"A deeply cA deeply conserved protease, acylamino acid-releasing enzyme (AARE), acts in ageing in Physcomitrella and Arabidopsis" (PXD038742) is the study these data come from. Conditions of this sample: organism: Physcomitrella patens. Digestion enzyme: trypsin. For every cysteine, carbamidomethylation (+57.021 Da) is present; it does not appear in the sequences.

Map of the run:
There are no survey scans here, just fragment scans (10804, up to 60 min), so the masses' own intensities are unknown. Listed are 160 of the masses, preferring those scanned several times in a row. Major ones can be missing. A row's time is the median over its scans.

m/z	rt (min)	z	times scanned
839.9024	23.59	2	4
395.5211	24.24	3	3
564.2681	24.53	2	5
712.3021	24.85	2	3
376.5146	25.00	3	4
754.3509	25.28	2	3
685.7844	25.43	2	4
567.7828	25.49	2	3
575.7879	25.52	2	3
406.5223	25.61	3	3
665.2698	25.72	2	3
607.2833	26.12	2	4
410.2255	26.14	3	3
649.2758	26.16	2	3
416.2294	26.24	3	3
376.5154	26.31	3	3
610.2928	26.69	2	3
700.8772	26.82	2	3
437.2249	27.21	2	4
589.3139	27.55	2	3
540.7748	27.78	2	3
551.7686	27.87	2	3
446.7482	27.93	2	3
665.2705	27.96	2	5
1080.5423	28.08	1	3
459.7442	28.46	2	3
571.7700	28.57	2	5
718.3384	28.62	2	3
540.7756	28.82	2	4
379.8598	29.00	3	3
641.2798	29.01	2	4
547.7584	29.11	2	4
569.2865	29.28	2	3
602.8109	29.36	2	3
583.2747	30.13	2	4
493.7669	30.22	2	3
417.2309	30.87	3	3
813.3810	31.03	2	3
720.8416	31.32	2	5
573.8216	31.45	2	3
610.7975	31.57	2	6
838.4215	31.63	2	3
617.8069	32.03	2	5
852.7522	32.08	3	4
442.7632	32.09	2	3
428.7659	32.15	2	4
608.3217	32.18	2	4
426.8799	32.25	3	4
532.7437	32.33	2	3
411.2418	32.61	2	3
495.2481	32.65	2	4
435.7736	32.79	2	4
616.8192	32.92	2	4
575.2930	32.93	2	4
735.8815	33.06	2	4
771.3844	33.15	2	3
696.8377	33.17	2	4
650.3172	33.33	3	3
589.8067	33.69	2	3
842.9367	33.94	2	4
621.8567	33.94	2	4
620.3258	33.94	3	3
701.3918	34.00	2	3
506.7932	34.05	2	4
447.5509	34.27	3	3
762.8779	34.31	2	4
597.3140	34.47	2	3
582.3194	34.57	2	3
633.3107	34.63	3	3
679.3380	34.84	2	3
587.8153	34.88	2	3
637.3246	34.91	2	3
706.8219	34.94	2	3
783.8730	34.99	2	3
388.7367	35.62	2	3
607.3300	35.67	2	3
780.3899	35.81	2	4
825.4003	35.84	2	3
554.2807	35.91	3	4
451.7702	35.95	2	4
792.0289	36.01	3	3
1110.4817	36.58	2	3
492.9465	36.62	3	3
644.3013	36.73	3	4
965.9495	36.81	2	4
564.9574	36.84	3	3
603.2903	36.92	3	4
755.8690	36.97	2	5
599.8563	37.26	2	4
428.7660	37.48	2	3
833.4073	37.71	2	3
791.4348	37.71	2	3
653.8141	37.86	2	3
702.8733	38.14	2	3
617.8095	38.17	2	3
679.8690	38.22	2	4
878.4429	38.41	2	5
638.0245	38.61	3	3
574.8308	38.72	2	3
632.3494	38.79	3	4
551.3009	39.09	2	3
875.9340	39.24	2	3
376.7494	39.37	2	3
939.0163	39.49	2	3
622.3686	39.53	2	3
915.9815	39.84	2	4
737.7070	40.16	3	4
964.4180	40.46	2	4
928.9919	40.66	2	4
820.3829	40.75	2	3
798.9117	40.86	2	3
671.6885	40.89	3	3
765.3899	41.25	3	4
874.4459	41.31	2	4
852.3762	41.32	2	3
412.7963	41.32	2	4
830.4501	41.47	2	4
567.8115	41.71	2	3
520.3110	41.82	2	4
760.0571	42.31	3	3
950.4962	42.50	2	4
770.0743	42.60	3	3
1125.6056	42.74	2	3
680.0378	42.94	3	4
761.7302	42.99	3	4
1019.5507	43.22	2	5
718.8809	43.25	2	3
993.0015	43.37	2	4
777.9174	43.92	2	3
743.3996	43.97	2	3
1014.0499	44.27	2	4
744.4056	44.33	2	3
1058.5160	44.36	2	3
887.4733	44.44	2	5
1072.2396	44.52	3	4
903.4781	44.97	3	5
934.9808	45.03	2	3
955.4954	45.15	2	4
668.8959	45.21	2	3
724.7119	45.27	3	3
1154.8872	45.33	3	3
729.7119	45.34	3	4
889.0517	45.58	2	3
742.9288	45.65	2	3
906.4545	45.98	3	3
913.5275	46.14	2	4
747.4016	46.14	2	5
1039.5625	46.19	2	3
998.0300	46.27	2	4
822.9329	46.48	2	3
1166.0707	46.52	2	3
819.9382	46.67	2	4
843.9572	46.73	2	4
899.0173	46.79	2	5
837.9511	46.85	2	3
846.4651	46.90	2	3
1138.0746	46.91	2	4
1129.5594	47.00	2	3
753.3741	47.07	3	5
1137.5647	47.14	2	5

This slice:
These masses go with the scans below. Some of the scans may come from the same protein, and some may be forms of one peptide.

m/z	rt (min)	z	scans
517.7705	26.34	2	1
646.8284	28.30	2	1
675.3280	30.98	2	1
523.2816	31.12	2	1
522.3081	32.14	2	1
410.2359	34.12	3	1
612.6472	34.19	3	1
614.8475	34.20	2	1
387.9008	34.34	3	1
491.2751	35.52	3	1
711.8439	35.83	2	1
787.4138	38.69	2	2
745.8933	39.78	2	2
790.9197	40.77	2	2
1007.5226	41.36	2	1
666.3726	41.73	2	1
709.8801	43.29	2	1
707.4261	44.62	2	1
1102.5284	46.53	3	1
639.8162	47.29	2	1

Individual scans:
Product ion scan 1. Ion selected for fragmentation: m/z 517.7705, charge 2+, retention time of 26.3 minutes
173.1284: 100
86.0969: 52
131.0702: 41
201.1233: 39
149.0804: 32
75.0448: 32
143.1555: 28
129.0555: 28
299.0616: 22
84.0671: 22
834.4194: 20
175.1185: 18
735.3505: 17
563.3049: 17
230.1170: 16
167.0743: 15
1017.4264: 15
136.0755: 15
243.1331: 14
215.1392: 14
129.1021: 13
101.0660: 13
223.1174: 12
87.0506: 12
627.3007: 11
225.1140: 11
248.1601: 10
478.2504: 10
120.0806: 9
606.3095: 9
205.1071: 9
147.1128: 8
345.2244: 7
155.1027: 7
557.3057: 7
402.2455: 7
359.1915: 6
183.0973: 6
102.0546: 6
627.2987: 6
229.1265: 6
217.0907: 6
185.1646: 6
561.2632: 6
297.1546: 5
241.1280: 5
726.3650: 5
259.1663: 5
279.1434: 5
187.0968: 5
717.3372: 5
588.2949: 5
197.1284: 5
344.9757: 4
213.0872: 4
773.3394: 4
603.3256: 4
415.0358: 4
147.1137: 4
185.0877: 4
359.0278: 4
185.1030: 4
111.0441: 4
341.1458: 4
Shortlist:
  SLVEQTETK: 99%
Protein: Translation initiation factor eIF2B subunit delta (LOC112272729, A0A2K1IXZ0, Physcomitrium patens)
Fragment matches: 86.0969 immonium L/I | 102.0546 immonium E | 129.1021 y1-H2O | 147.1128 y1 | 173.1284 a2 | 201.1233 b2 | 248.1601 y2 | 359.1915 y3-H2O | 478.2504 y4 | 588.2949 y5-H2O | 606.3095 y5 | 717.3372 y6-H2O | 735.3505 y6 | 834.4194 y7

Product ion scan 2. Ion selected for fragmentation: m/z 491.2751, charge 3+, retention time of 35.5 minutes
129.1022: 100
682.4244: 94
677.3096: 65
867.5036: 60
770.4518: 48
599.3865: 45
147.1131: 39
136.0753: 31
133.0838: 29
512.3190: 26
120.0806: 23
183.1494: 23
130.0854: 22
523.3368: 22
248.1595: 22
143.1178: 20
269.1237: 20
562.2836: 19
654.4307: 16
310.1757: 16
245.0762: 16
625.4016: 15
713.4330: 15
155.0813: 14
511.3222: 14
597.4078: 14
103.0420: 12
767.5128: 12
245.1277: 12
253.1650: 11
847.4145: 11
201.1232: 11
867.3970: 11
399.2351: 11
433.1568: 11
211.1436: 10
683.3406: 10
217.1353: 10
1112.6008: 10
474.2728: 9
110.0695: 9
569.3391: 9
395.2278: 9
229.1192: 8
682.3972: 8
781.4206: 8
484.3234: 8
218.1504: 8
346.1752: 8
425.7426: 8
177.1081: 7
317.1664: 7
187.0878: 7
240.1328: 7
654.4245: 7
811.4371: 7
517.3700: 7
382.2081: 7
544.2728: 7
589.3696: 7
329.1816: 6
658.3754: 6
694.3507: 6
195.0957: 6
Shortlist:
  LRELLGIDESQAK: 99%
Protein: Uncharacterized protein (LOC112291350, A0A2K1JH71, Physcomitrium patens)
Fragment matches: 129.1022 y1-H2O | 130.0854 y1-NH3 | 147.1131 y1 | 201.1232 y2-NH3 | 218.1504 y2 | 253.1650 b2-NH3 | 329.1816 y3-NH3 | 382.2081 b3-NH3 | 399.2351 b3 | 484.3234 a4 | 512.3190 b4 | 544.2728 y5-H2O | 562.2836 y5 | 597.4078 a5 | 625.4016 b5 | 654.4307 a6 | 677.3096 y6 | 682.4244 b6 | 847.4145 y8
Likely also present: LPGNPITIR/2 at m/z 490.80, with 211.1436 b2 | 599.3865 y5 | 713.4330 y6 | 770.4518 y7 | 867.5036 y8

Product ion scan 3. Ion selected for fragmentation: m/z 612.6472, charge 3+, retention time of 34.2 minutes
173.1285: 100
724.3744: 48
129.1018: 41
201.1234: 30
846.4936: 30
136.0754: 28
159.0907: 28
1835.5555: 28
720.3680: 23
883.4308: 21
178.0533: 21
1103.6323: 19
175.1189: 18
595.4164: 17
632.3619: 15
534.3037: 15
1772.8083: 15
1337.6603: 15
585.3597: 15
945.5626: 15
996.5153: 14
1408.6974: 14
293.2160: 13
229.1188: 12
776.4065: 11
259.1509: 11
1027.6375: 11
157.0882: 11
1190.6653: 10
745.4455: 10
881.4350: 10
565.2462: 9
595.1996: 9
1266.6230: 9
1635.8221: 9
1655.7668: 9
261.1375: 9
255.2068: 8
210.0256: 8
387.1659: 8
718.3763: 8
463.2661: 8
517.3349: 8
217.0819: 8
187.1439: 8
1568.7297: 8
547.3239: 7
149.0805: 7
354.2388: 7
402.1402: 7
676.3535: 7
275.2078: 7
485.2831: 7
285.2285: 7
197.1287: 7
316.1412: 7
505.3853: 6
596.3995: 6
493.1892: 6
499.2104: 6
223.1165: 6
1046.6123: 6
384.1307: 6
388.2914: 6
Shortlist:
  SIDTDNSGTVTIDELKK: 99%
Protein: non-specific serine/threonine protein kinase (LOC112285859, A0A2K1K5L6, Physcomitrium patens)
Fragment matches: 129.1018 y1-H2O | 173.1285 a2 | 201.1234 b2 | 275.2078 y2 | 388.2914 y3 | 517.3349 y4 | 632.3619 y5 | 745.4455 y6 | 846.4936 y7 | 945.5626 y8 | 1046.6123 y9 | 1103.6323 y10 | 1190.6653 y11 | 1635.8221 y15

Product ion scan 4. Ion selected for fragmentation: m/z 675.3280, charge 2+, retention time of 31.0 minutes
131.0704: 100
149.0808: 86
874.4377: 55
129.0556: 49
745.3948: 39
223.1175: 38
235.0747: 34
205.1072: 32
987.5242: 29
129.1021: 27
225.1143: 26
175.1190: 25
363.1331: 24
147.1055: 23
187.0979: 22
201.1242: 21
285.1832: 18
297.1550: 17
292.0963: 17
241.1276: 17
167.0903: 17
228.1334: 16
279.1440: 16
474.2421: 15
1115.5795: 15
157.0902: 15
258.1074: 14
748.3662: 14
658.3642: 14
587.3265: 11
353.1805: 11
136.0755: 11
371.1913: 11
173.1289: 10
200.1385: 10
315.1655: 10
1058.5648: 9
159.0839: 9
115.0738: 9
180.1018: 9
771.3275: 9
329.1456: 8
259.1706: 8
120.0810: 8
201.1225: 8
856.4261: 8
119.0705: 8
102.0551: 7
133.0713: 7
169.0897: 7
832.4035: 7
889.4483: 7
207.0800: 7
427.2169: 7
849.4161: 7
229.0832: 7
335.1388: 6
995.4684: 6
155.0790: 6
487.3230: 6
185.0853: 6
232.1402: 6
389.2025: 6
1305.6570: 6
Shortlist:
  M(ox)SGAIESAINQGR: 99%
Protein: Uncharacterized protein (LOC112291350, A0A2K1JH71, Physcomitrium patens)
Fragment matches: 102.0551 immonium E | 175.1190 y1 | 207.0800 a2 | 232.1402 y2 | 235.0747 b2 | 292.0963 b3 | 335.1388 a4 | 363.1331 b4 | 371.1913 int(GAIE) | 474.2421 y4 | 587.3265 y5 | 658.3642 y6 | 745.3948 y7 | 856.4261 y8-H2O | 874.4377 y8 | 987.5242 y9 | 1058.5648 y10 | 1115.5795 y11

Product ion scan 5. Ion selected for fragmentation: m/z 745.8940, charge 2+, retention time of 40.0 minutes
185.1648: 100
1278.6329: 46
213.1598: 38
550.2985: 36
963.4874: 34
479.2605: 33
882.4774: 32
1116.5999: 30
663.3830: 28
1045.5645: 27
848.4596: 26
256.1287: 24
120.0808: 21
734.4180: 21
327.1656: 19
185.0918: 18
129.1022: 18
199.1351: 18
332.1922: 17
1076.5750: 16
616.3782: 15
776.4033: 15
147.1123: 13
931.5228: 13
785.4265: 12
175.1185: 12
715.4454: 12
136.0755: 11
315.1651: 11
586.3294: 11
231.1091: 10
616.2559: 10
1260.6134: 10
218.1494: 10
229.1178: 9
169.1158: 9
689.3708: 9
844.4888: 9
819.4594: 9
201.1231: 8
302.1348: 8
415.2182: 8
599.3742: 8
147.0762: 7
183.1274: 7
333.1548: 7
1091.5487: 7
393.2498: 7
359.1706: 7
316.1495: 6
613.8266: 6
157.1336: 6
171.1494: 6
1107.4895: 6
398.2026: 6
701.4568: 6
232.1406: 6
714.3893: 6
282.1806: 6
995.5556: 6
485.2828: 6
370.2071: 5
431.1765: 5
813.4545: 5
Shortlist:
  IVSDLDNALAFNAK: 99%
Protein: Uncharacterized protein (LOC112291350, A0A2K1JH71, Physcomitrium patens)
Fragment matches: 120.0808 immonium F | 129.1022 y1-H2O | 147.1123 y1 | 185.1648 a2 | 201.1231 y2-NH3 | 213.1598 b2 | 218.1494 y2 | 229.1178 int(DL) | 282.1806 b3-H2O | 302.1348 int(VSD) | 315.1651 y3-NH3 | 316.1495 int(SDL) | 332.1922 y3 | 333.1548 int(AFN) | 370.2071 int(NALA) | 415.2182 b4 | 431.1765 int(SDLD) | 479.2605 y4 | 550.2985 y5 | 663.3830 y6 | 734.4180 y7 | 848.4596 y8 | 963.4874 y9 | 1076.5750 y10 | 1260.6134 y12-H2O | 1278.6329 y12

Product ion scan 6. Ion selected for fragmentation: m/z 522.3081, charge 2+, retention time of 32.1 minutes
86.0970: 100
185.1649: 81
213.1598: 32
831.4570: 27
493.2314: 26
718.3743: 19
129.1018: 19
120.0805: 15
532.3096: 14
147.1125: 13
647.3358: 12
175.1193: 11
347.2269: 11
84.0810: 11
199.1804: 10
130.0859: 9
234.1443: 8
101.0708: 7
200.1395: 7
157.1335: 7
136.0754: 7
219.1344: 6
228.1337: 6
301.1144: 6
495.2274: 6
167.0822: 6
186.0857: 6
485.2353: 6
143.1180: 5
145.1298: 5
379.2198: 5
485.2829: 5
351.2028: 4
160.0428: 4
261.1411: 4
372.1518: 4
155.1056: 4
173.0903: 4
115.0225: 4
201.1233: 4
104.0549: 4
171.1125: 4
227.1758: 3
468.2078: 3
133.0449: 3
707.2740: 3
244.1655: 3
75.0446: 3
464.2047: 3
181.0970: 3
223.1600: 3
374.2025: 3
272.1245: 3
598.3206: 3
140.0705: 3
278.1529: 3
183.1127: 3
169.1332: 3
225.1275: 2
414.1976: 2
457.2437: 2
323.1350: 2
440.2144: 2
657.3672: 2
Shortlist:
  VILADGQLSK: 99%
Protein: Uncharacterized protein (LOC112291350, A0A2K1JH71, Physcomitrium patens)
Fragment matches: 84.0810 immonium K-NH3 | 86.0970 immonium L/I | 101.0708 immonium Q | 129.1018 y1-H2O | 130.0859 y1-NH3 | 147.1125 y1 | 183.1127 int(LS-H2O) | 185.1649 a2 | 186.0857 int(GQ) | 199.1804 int(IL-CO) | 201.1233 int(LS) | 213.1598 b2 | 227.1758 int(IL) | 234.1443 y2 | 301.1144 int(DGQ) | 347.2269 y3 | 372.1518 int(ADGQ) | 414.1976 int(DGQL) | 532.3096 y5 | 647.3358 y6 | 718.3743 y7 | 831.4570 y8

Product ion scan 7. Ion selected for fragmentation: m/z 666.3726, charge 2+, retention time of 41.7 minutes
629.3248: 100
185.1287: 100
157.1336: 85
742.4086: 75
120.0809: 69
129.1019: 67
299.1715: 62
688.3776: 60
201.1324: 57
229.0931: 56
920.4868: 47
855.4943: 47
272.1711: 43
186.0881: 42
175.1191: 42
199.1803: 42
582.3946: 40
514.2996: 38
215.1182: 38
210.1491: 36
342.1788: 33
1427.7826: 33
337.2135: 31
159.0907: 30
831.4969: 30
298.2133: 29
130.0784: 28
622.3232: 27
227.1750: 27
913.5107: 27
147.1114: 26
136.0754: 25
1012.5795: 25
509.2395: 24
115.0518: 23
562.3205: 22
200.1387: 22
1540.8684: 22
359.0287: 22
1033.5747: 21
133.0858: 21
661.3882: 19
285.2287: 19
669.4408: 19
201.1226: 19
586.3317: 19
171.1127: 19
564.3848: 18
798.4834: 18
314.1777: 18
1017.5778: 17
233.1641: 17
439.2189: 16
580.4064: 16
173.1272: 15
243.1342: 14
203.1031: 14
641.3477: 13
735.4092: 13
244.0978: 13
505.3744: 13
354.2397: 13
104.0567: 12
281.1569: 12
Shortlist:
  LGQLGQILGMSSK: 90%
Protein: Uncharacterized protein (LOC112291350, A0A2K1JH71, Physcomitrium patens)
Fragment matches: 129.1019 y1-H2O | 147.1114 y1 | 171.1127 b2 | 299.1715 b3 | 509.2395 y5 | 622.3232 y6 | 735.4092 y7 | 920.4868 y9 | 1033.5747 y10

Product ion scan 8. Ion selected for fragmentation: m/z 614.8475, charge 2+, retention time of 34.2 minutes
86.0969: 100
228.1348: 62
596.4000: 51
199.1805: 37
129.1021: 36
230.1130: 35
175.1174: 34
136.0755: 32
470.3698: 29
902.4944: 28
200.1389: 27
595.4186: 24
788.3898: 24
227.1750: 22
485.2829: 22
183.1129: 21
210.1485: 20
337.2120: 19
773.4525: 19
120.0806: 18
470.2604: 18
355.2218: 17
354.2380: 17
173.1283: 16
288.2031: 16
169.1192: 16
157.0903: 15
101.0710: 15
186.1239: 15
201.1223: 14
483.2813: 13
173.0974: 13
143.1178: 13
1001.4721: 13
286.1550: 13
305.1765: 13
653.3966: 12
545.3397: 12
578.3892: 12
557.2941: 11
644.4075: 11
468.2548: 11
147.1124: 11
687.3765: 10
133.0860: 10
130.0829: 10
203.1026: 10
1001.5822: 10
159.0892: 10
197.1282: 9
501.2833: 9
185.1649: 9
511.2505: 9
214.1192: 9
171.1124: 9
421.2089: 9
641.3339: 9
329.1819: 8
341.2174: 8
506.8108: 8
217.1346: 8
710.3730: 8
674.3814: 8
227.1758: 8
Shortlist:
  LNVEEVKELR: 99%
Protein: Uncharacterized protein (LOC112291350, A0A2K1JH71, Physcomitrium patens)
Fragment matches: 86.0969 immonium L/I | 175.1174 y1 | 200.1389 a2 | 228.1348 b2 | 288.2031 y2 | 501.2833 y8(2+) | 545.3397 y4 | 644.4075 y5 | 773.4525 y6 | 902.4944 y7

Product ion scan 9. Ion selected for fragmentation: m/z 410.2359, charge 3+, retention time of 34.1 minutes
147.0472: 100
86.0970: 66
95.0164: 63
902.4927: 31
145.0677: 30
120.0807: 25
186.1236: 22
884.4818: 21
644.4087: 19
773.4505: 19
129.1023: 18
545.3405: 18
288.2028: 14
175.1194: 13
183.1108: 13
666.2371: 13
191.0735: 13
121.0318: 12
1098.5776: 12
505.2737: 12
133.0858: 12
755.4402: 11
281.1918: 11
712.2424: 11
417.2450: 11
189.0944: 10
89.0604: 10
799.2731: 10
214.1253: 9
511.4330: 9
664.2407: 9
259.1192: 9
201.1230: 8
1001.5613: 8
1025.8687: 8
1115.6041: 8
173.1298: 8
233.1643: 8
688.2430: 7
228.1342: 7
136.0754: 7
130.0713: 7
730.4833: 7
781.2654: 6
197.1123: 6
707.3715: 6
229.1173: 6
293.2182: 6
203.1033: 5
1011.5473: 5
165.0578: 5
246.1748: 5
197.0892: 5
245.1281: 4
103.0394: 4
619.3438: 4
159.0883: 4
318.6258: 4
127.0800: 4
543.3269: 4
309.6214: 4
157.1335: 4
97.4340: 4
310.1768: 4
The same neutral mass as scan 8, at another charge and at about the same time. Recurring here: that scan's b2, y1, y2, y4, y5, y6 and y7.
Shortlist:
  LNVEEVKELR: 99%
Protein: Uncharacterized protein (LOC112291350, A0A2K1JH71, Physcomitrium patens)
Fragment matches: 86.0970 immonium L/I | 175.1194 y1 | 228.1342 b2 | 288.2028 y2 | 310.1768 b3-NH3 | 417.2450 y3 | 545.3405 y4 | 644.4087 y5 | 755.4402 y6-H2O | 773.4505 y6 | 884.4818 y7-H2O | 902.4927 y7 | 1001.5613 y8 | 1098.5776 y9-NH3 | 1115.6041 y9

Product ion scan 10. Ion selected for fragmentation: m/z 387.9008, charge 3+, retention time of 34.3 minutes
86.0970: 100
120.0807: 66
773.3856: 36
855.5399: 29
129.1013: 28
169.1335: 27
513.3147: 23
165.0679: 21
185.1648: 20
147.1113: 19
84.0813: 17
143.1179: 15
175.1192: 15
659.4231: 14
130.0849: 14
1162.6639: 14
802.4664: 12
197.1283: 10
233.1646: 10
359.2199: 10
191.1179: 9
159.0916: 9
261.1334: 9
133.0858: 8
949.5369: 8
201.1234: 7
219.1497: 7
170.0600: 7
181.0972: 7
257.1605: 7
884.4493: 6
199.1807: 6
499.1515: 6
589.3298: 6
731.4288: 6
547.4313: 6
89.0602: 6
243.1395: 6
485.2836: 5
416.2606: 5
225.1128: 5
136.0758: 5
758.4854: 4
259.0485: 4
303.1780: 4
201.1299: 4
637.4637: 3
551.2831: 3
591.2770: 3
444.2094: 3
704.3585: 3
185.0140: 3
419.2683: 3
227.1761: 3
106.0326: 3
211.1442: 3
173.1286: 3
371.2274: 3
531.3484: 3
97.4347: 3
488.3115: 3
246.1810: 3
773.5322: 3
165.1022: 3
Shortlist:
  IVFADKEIVK: 90%
Protein: Translation initiation factor eIF2B subunit delta (LOC112272729, A0A2K1IXZ0, Physcomitrium patens)
Fragment matches: 84.0813 immonium K-NH3 | 86.0970 immonium L/I | 120.0807 immonium F | 129.1013 y1-H2O | 130.0849 y1-NH3 | 147.1113 y1 | 185.1648 a2 | 246.1810 y2 | 371.2274 int(KEI) | 444.2094 int(ADKE) | 488.3115 y4 | 731.4288 y6 | 802.4664 y7 | 949.5369 y8

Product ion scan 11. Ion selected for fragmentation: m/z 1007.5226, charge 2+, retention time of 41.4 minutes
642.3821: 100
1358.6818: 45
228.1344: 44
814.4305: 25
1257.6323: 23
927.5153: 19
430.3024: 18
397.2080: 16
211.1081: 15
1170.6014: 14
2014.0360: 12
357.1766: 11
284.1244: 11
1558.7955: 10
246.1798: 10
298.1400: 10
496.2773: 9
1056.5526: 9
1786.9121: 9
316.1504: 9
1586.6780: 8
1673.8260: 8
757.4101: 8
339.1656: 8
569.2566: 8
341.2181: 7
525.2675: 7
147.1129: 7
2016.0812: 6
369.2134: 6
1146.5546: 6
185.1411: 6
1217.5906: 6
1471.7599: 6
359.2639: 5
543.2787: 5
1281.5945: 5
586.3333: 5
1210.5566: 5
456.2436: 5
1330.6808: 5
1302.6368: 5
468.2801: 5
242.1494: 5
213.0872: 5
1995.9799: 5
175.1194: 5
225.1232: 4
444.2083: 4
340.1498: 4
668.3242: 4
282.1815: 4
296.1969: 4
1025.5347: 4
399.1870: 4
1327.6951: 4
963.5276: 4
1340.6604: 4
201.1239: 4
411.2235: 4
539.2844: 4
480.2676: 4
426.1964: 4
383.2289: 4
Shortlist:
  VQLDSITSNELGDPDALVK: 99%
Protein: Translation initiation factor eIF2B subunit delta (LOC112272729, A0A2K1IXZ0, Physcomitrium patens)
Fragment matches: 147.1129 y1 | 201.1239 int(SI) | 211.1081 b2-NH3 | 213.0872 int(DP) | 228.1344 b2 | 242.1494 int(QL) | 246.1798 y2 | 284.1244 int(PDA) | 298.1400 int(LDS-H2O) | 316.1504 int(LDS) | 341.2181 b3 | 357.1766 int(QLD) | 359.2639 y3 | 397.2080 int(PDAL) | 430.3024 y4 | 444.2083 int(QLDS) | 456.2436 b4 | 496.2773 int(PDALV) | 525.2675 b5-H2O | 543.2787 b5 | 642.3821 y6 | 757.4101 b7 | 814.4305 y8 | 927.5153 y9 | 1056.5526 y10 | 1170.6014 y11 | 1257.6323 b12 | 1340.6604 y13-H2O | 1358.6818 y13 | 1471.7599 y14 | 1558.7955 y15 | 1673.8260 y16 | 1786.9121 y17 | 2014.0360 precursor

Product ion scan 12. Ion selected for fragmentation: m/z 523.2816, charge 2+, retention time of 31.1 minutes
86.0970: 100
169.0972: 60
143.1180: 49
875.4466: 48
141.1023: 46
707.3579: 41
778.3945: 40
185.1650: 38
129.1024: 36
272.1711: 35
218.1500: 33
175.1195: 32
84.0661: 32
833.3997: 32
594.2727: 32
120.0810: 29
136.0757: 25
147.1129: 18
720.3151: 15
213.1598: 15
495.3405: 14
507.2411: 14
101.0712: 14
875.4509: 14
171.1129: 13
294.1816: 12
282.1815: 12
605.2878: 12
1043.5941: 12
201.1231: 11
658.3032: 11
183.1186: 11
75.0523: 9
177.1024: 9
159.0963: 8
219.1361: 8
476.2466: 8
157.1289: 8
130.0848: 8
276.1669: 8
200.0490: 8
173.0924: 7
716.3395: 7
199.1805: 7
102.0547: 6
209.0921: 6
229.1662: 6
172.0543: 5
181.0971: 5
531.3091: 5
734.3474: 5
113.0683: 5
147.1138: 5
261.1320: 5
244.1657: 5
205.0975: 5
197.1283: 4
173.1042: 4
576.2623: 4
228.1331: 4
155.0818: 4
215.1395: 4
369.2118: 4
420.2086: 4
Shortlist:
  GIPALSSSDAK: 99%
Protein: Translation initiation factor eIF2B subunit delta (LOC112272729, A0A2K1IXZ0, Physcomitrium patens)
Fragment matches: 86.0970 immonium L/I | 129.1024 y1-H2O | 130.0848 y1-NH3 | 143.1180 a2 | 147.1129 y1 | 171.1129 b2 | 201.1231 y2-NH3 | 218.1500 y2 | 282.1815 int(IPA) | 369.2118 int(PALS) | 420.2086 y4 | 507.2411 y5 | 576.2623 y6-H2O | 594.2727 y6 | 707.3579 y7 | 778.3945 y8 | 875.4466 y9

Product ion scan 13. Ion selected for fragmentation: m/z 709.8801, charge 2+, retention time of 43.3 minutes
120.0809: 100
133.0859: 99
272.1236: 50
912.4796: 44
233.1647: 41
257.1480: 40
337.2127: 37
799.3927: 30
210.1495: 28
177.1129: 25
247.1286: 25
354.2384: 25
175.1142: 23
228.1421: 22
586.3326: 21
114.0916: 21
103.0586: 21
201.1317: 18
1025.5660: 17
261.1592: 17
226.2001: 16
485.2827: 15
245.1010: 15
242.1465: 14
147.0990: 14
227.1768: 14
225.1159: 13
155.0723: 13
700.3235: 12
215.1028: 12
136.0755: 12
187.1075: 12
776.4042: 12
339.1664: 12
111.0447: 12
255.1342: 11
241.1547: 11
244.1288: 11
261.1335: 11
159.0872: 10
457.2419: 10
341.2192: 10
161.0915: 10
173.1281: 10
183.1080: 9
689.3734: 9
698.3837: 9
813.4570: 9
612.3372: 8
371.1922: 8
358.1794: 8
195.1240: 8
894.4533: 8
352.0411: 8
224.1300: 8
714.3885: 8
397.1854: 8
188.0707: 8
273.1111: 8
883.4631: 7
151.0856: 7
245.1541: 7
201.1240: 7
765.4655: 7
Shortlist: unidentified

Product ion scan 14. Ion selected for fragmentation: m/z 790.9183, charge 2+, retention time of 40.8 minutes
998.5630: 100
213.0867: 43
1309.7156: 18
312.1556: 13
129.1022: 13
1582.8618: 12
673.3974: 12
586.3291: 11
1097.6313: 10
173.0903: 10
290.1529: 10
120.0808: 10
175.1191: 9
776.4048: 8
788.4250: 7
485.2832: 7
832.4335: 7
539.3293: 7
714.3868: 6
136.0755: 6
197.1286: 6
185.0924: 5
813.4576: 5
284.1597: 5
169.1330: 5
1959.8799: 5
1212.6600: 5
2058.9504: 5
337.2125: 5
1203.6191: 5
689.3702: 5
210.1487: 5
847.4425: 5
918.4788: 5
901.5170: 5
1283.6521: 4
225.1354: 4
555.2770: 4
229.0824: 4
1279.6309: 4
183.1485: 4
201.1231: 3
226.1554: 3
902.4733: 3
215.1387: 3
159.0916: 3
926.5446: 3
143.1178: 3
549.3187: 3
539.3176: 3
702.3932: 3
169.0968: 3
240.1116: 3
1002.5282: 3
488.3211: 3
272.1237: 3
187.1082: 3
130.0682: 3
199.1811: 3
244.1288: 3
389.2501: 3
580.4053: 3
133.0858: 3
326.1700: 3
Shortlist:
  DGVPDVPLDNAVLTR: 99%
Protein: non-specific serine/threonine protein kinase (LOC112285859, A0A2K1K5L6, Physcomitrium patens)
Fragment matches: 175.1191 y1 | 244.1288 a3 | 272.1237 b3 | 312.1556 int(VPD) | 326.1700 int(PLD) | 389.2501 y3 | 488.3211 y4 | 549.3187 y10(2+) | 673.3974 y6 | 788.4250 y7 | 901.5170 y8 | 998.5630 y9 | 1097.6313 y10 | 1212.6600 y11 | 1309.7156 y12

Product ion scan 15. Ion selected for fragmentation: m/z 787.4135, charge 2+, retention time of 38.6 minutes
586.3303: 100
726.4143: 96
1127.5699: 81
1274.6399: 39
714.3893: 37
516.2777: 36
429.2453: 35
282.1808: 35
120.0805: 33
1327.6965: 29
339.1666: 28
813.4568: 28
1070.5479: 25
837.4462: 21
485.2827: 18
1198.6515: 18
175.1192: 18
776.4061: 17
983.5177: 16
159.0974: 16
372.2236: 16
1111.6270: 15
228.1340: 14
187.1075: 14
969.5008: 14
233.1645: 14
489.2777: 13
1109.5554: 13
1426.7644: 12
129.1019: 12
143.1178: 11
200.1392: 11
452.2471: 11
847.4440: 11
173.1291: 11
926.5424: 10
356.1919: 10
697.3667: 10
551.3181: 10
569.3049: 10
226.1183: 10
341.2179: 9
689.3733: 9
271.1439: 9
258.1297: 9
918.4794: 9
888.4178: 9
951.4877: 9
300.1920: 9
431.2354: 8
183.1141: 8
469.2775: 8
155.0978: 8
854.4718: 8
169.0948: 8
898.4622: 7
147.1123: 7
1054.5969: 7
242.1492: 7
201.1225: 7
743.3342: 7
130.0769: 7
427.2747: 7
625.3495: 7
Shortlist:
  VSLFGSEQPLSGPQK: 99%
Protein: Uncharacterized protein (LOC112291350, A0A2K1JH71, Physcomitrium patens)
Fragment matches: 120.0805 immonium F | 129.1019 y1-H2O | 147.1123 y1 | 169.0948 b2-H2O | 173.1291 int(SL-CO) | 183.1141 int(SL-H2O) | 187.1075 b2 | 201.1225 int(SL) | 226.1183 int(QP) | 282.1808 b3-H2O | 300.1920 b3 | 372.2236 y3 | 429.2453 y4 | 452.2471 int(PLSGP) | 516.2777 y5 | 726.4143 y7 | 837.4462 y8-NH3 | 854.4718 y8 | 983.5177 y9 | 1070.5479 y10 | 1109.5554 y11-H2O | 1127.5699 y11 | 1274.6399 y12

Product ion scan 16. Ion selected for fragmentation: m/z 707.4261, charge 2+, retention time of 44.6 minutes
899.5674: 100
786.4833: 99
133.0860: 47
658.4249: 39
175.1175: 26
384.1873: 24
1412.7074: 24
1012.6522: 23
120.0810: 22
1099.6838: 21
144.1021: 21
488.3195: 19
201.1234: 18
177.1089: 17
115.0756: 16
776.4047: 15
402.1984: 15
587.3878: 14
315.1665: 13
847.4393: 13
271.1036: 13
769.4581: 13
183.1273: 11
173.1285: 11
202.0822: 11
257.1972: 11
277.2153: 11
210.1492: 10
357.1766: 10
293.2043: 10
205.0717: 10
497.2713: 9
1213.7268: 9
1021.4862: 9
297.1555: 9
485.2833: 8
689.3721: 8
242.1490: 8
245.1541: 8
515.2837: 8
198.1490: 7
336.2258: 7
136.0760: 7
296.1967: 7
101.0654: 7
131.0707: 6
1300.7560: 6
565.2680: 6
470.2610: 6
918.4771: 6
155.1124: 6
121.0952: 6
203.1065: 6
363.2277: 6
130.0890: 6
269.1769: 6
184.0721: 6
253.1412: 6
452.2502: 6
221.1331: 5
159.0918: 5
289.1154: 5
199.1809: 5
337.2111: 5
Shortlist:
  LSNSLIQAVSLLR: 99%
Protein: Uncharacterized protein (LOC112291350, A0A2K1JH71, Physcomitrium patens)
Fragment matches: 173.1285 a2 | 175.1175 y1 | 184.0721 int(SN-H2O) | 201.1234 b2 | 202.0822 int(SN) | 242.1490 int(IQ) | 271.1036 int(SNS-H2O) | 289.1154 int(SNS) | 297.1555 b3-H2O | 315.1665 b3 | 384.1873 b4-H2O | 402.1984 b4 | 488.3195 y4 | 497.2713 b5-H2O | 515.2837 b5 | 587.3878 y5 | 658.4249 y6 | 769.4581 y7-NH3 | 786.4833 y7 | 899.5674 y8 | 1012.6522 y9 | 1099.6838 y10 | 1213.7268 y11 | 1300.7560 y12

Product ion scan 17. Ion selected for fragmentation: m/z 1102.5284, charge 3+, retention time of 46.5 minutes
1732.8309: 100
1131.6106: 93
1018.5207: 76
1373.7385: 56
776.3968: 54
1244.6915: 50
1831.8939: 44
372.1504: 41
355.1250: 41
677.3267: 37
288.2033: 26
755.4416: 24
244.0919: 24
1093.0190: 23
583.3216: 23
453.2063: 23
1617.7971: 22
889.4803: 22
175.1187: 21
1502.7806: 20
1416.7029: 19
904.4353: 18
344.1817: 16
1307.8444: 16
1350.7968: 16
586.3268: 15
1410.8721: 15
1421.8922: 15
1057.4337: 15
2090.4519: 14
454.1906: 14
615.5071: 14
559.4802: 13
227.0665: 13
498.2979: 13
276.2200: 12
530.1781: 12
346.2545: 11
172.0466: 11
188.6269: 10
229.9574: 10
Shortlist: no reliable match

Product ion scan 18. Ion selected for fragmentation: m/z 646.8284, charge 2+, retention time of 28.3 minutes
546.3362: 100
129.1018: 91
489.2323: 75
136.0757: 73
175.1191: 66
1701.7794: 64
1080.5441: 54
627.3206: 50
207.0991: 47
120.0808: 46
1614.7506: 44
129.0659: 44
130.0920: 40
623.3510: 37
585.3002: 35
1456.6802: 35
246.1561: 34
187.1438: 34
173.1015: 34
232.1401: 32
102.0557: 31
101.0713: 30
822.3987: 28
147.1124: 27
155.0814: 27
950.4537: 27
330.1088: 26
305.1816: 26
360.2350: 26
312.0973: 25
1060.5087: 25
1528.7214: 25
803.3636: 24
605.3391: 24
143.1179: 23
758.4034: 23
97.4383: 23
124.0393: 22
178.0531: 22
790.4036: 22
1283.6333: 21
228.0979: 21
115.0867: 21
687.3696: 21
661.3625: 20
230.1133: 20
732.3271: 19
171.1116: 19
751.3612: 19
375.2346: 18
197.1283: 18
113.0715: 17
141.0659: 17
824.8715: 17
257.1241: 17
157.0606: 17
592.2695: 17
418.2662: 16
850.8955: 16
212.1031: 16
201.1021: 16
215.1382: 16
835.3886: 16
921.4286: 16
Shortlist:
  LTQQAAM(ox)DIASK: 90%
Protein: a variant or close relative of Uncharacterized protein (LOC112291350, A0A2K1JH71, Physcomitrium patens)
Fragment matches: 101.0713 immonium Q | 129.1018 y1-H2O | 147.1124 y1 | 187.1438 a2 | 197.1283 b2-H2O | 215.1382 b2 | 305.1816 y3 | 418.2662 y4 | 687.3696 y7-CH4SO | 751.3612 y7 | 758.4034 y8-CH4SO | 822.3987 y8 | 950.4537 y9 | 1060.5087 y10-H2O

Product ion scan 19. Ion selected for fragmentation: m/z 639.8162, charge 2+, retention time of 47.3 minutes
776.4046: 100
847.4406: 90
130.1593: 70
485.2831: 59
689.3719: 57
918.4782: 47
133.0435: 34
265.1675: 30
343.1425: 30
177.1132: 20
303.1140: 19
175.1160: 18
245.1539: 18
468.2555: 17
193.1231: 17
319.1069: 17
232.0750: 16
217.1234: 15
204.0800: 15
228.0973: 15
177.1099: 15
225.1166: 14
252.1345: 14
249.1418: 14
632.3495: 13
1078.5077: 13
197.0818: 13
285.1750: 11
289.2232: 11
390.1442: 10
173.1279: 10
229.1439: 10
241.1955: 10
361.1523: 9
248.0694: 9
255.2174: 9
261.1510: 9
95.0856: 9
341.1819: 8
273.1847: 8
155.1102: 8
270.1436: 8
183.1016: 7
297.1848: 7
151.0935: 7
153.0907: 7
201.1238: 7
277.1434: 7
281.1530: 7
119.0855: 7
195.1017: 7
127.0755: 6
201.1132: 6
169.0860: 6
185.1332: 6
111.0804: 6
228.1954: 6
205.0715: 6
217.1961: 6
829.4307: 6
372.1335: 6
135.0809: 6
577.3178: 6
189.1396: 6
Shortlist: unassigned

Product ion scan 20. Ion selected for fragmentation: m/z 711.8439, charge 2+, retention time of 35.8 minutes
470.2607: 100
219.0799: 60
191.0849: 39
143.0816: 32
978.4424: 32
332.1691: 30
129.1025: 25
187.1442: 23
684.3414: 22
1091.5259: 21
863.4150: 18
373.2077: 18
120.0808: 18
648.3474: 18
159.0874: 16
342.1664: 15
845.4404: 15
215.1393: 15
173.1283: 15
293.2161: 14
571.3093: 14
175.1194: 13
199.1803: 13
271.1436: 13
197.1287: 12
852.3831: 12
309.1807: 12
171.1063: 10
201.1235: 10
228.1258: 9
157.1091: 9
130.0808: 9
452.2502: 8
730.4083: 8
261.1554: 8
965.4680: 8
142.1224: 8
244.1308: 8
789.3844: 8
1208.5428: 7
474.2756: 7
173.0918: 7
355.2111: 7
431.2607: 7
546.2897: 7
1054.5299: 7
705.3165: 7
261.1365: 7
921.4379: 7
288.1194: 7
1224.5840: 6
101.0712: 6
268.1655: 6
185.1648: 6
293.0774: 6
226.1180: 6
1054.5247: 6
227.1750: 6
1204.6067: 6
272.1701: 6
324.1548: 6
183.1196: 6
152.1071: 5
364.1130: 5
Shortlist:
  SMIIDYETPPEK: 99%
Protein: Translation initiation factor eIF2B subunit delta (LOC112272729, A0A2K1IXZ0, Physcomitrium patens)
Fragment matches: 129.1025 y1-H2O | 191.0849 a2 | 199.1803 int(II-CO) | 219.0799 b2 | 227.1750 int(II) | 324.1548 int(PPE) | 342.1664 y6-NH3(2+) | 373.2077 y3 | 452.2502 y4-H2O | 470.2607 y4 | 571.3093 y5 | 852.3831 b7 | 863.4150 y7 | 978.4424 y8 | 1091.5259 y9 | 1204.6067 y10

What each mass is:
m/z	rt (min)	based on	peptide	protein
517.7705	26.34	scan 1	SLVEQTETK	Translation initiation factor eIF2B subunit delta (A0A2K1IXZ0)
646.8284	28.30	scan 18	LTQQAAM(ox)DIASK	a variant or close relative of Uncharacterized protein (A0A2K1JH71)
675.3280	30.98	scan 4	M(ox)SGAIESAINQGR	Uncharacterized protein (A0A2K1JH71)
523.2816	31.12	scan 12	GIPALSSSDAK	Translation initiation factor eIF2B subunit delta (A0A2K1IXZ0)
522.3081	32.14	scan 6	VILADGQLSK	Uncharacterized protein (A0A2K1JH71)
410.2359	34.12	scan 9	LNVEEVKELR	Uncharacterized protein (A0A2K1JH71)
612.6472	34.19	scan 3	SIDTDNSGTVTIDELKK	non-specific serine/threonine protein kinase (A0A2K1K5L6)
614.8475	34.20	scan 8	LNVEEVKELR	Uncharacterized protein (A0A2K1JH71)
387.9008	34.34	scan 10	IVFADKEIVK	Translation initiation factor eIF2B subunit delta (A0A2K1IXZ0)
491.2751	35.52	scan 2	LRELLGIDESQAK	Uncharacterized protein (A0A2K1JH71)
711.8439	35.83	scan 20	SMIIDYETPPEK	Translation initiation factor eIF2B subunit delta (A0A2K1IXZ0)
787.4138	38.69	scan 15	VSLFGSEQPLSGPQK	Uncharacterized protein (A0A2K1JH71)
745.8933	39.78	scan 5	IVSDLDNALAFNAK	Uncharacterized protein (A0A2K1JH71)
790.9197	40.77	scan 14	DGVPDVPLDNAVLTR	non-specific serine/threonine protein kinase (A0A2K1K5L6)
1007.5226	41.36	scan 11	VQLDSITSNELGDPDALVK	Translation initiation factor eIF2B subunit delta (A0A2K1IXZ0)
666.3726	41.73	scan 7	LGQLGQILGMSSK	Uncharacterized protein (A0A2K1JH71)
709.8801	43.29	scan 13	unlabelled	-
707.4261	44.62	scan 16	LSNSLIQAVSLLR	Uncharacterized protein (A0A2K1JH71)
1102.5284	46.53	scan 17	unlabelled	-
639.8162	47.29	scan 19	unlabelled	-

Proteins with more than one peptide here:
- Scans 1, 10, 11, 12 and 20: 5 peptides of Translation initiation factor eIF2B subunit delta (LOC112272729, A0A2K1IXZ0, Physcomitrium patens). These scans cover residues 177-187, 293-301, 366-377, 443-452 and 578-596 of its 657 residues.
- Scans 2, 4, 5, 6, 7, 8, 9, 15, 16 and 18: 9 peptides of Uncharacterized protein (LOC112291350, A0A2K1JH71, Physcomitrium patens) or of its close relatives.
- Scans 3 and 14: 2 peptides of non-specific serine/threonine protein kinase (LOC112285859, A0A2K1K5L6, Physcomitrium patens). These scans cover residues 339-353 and 389-405 of its 534 residues.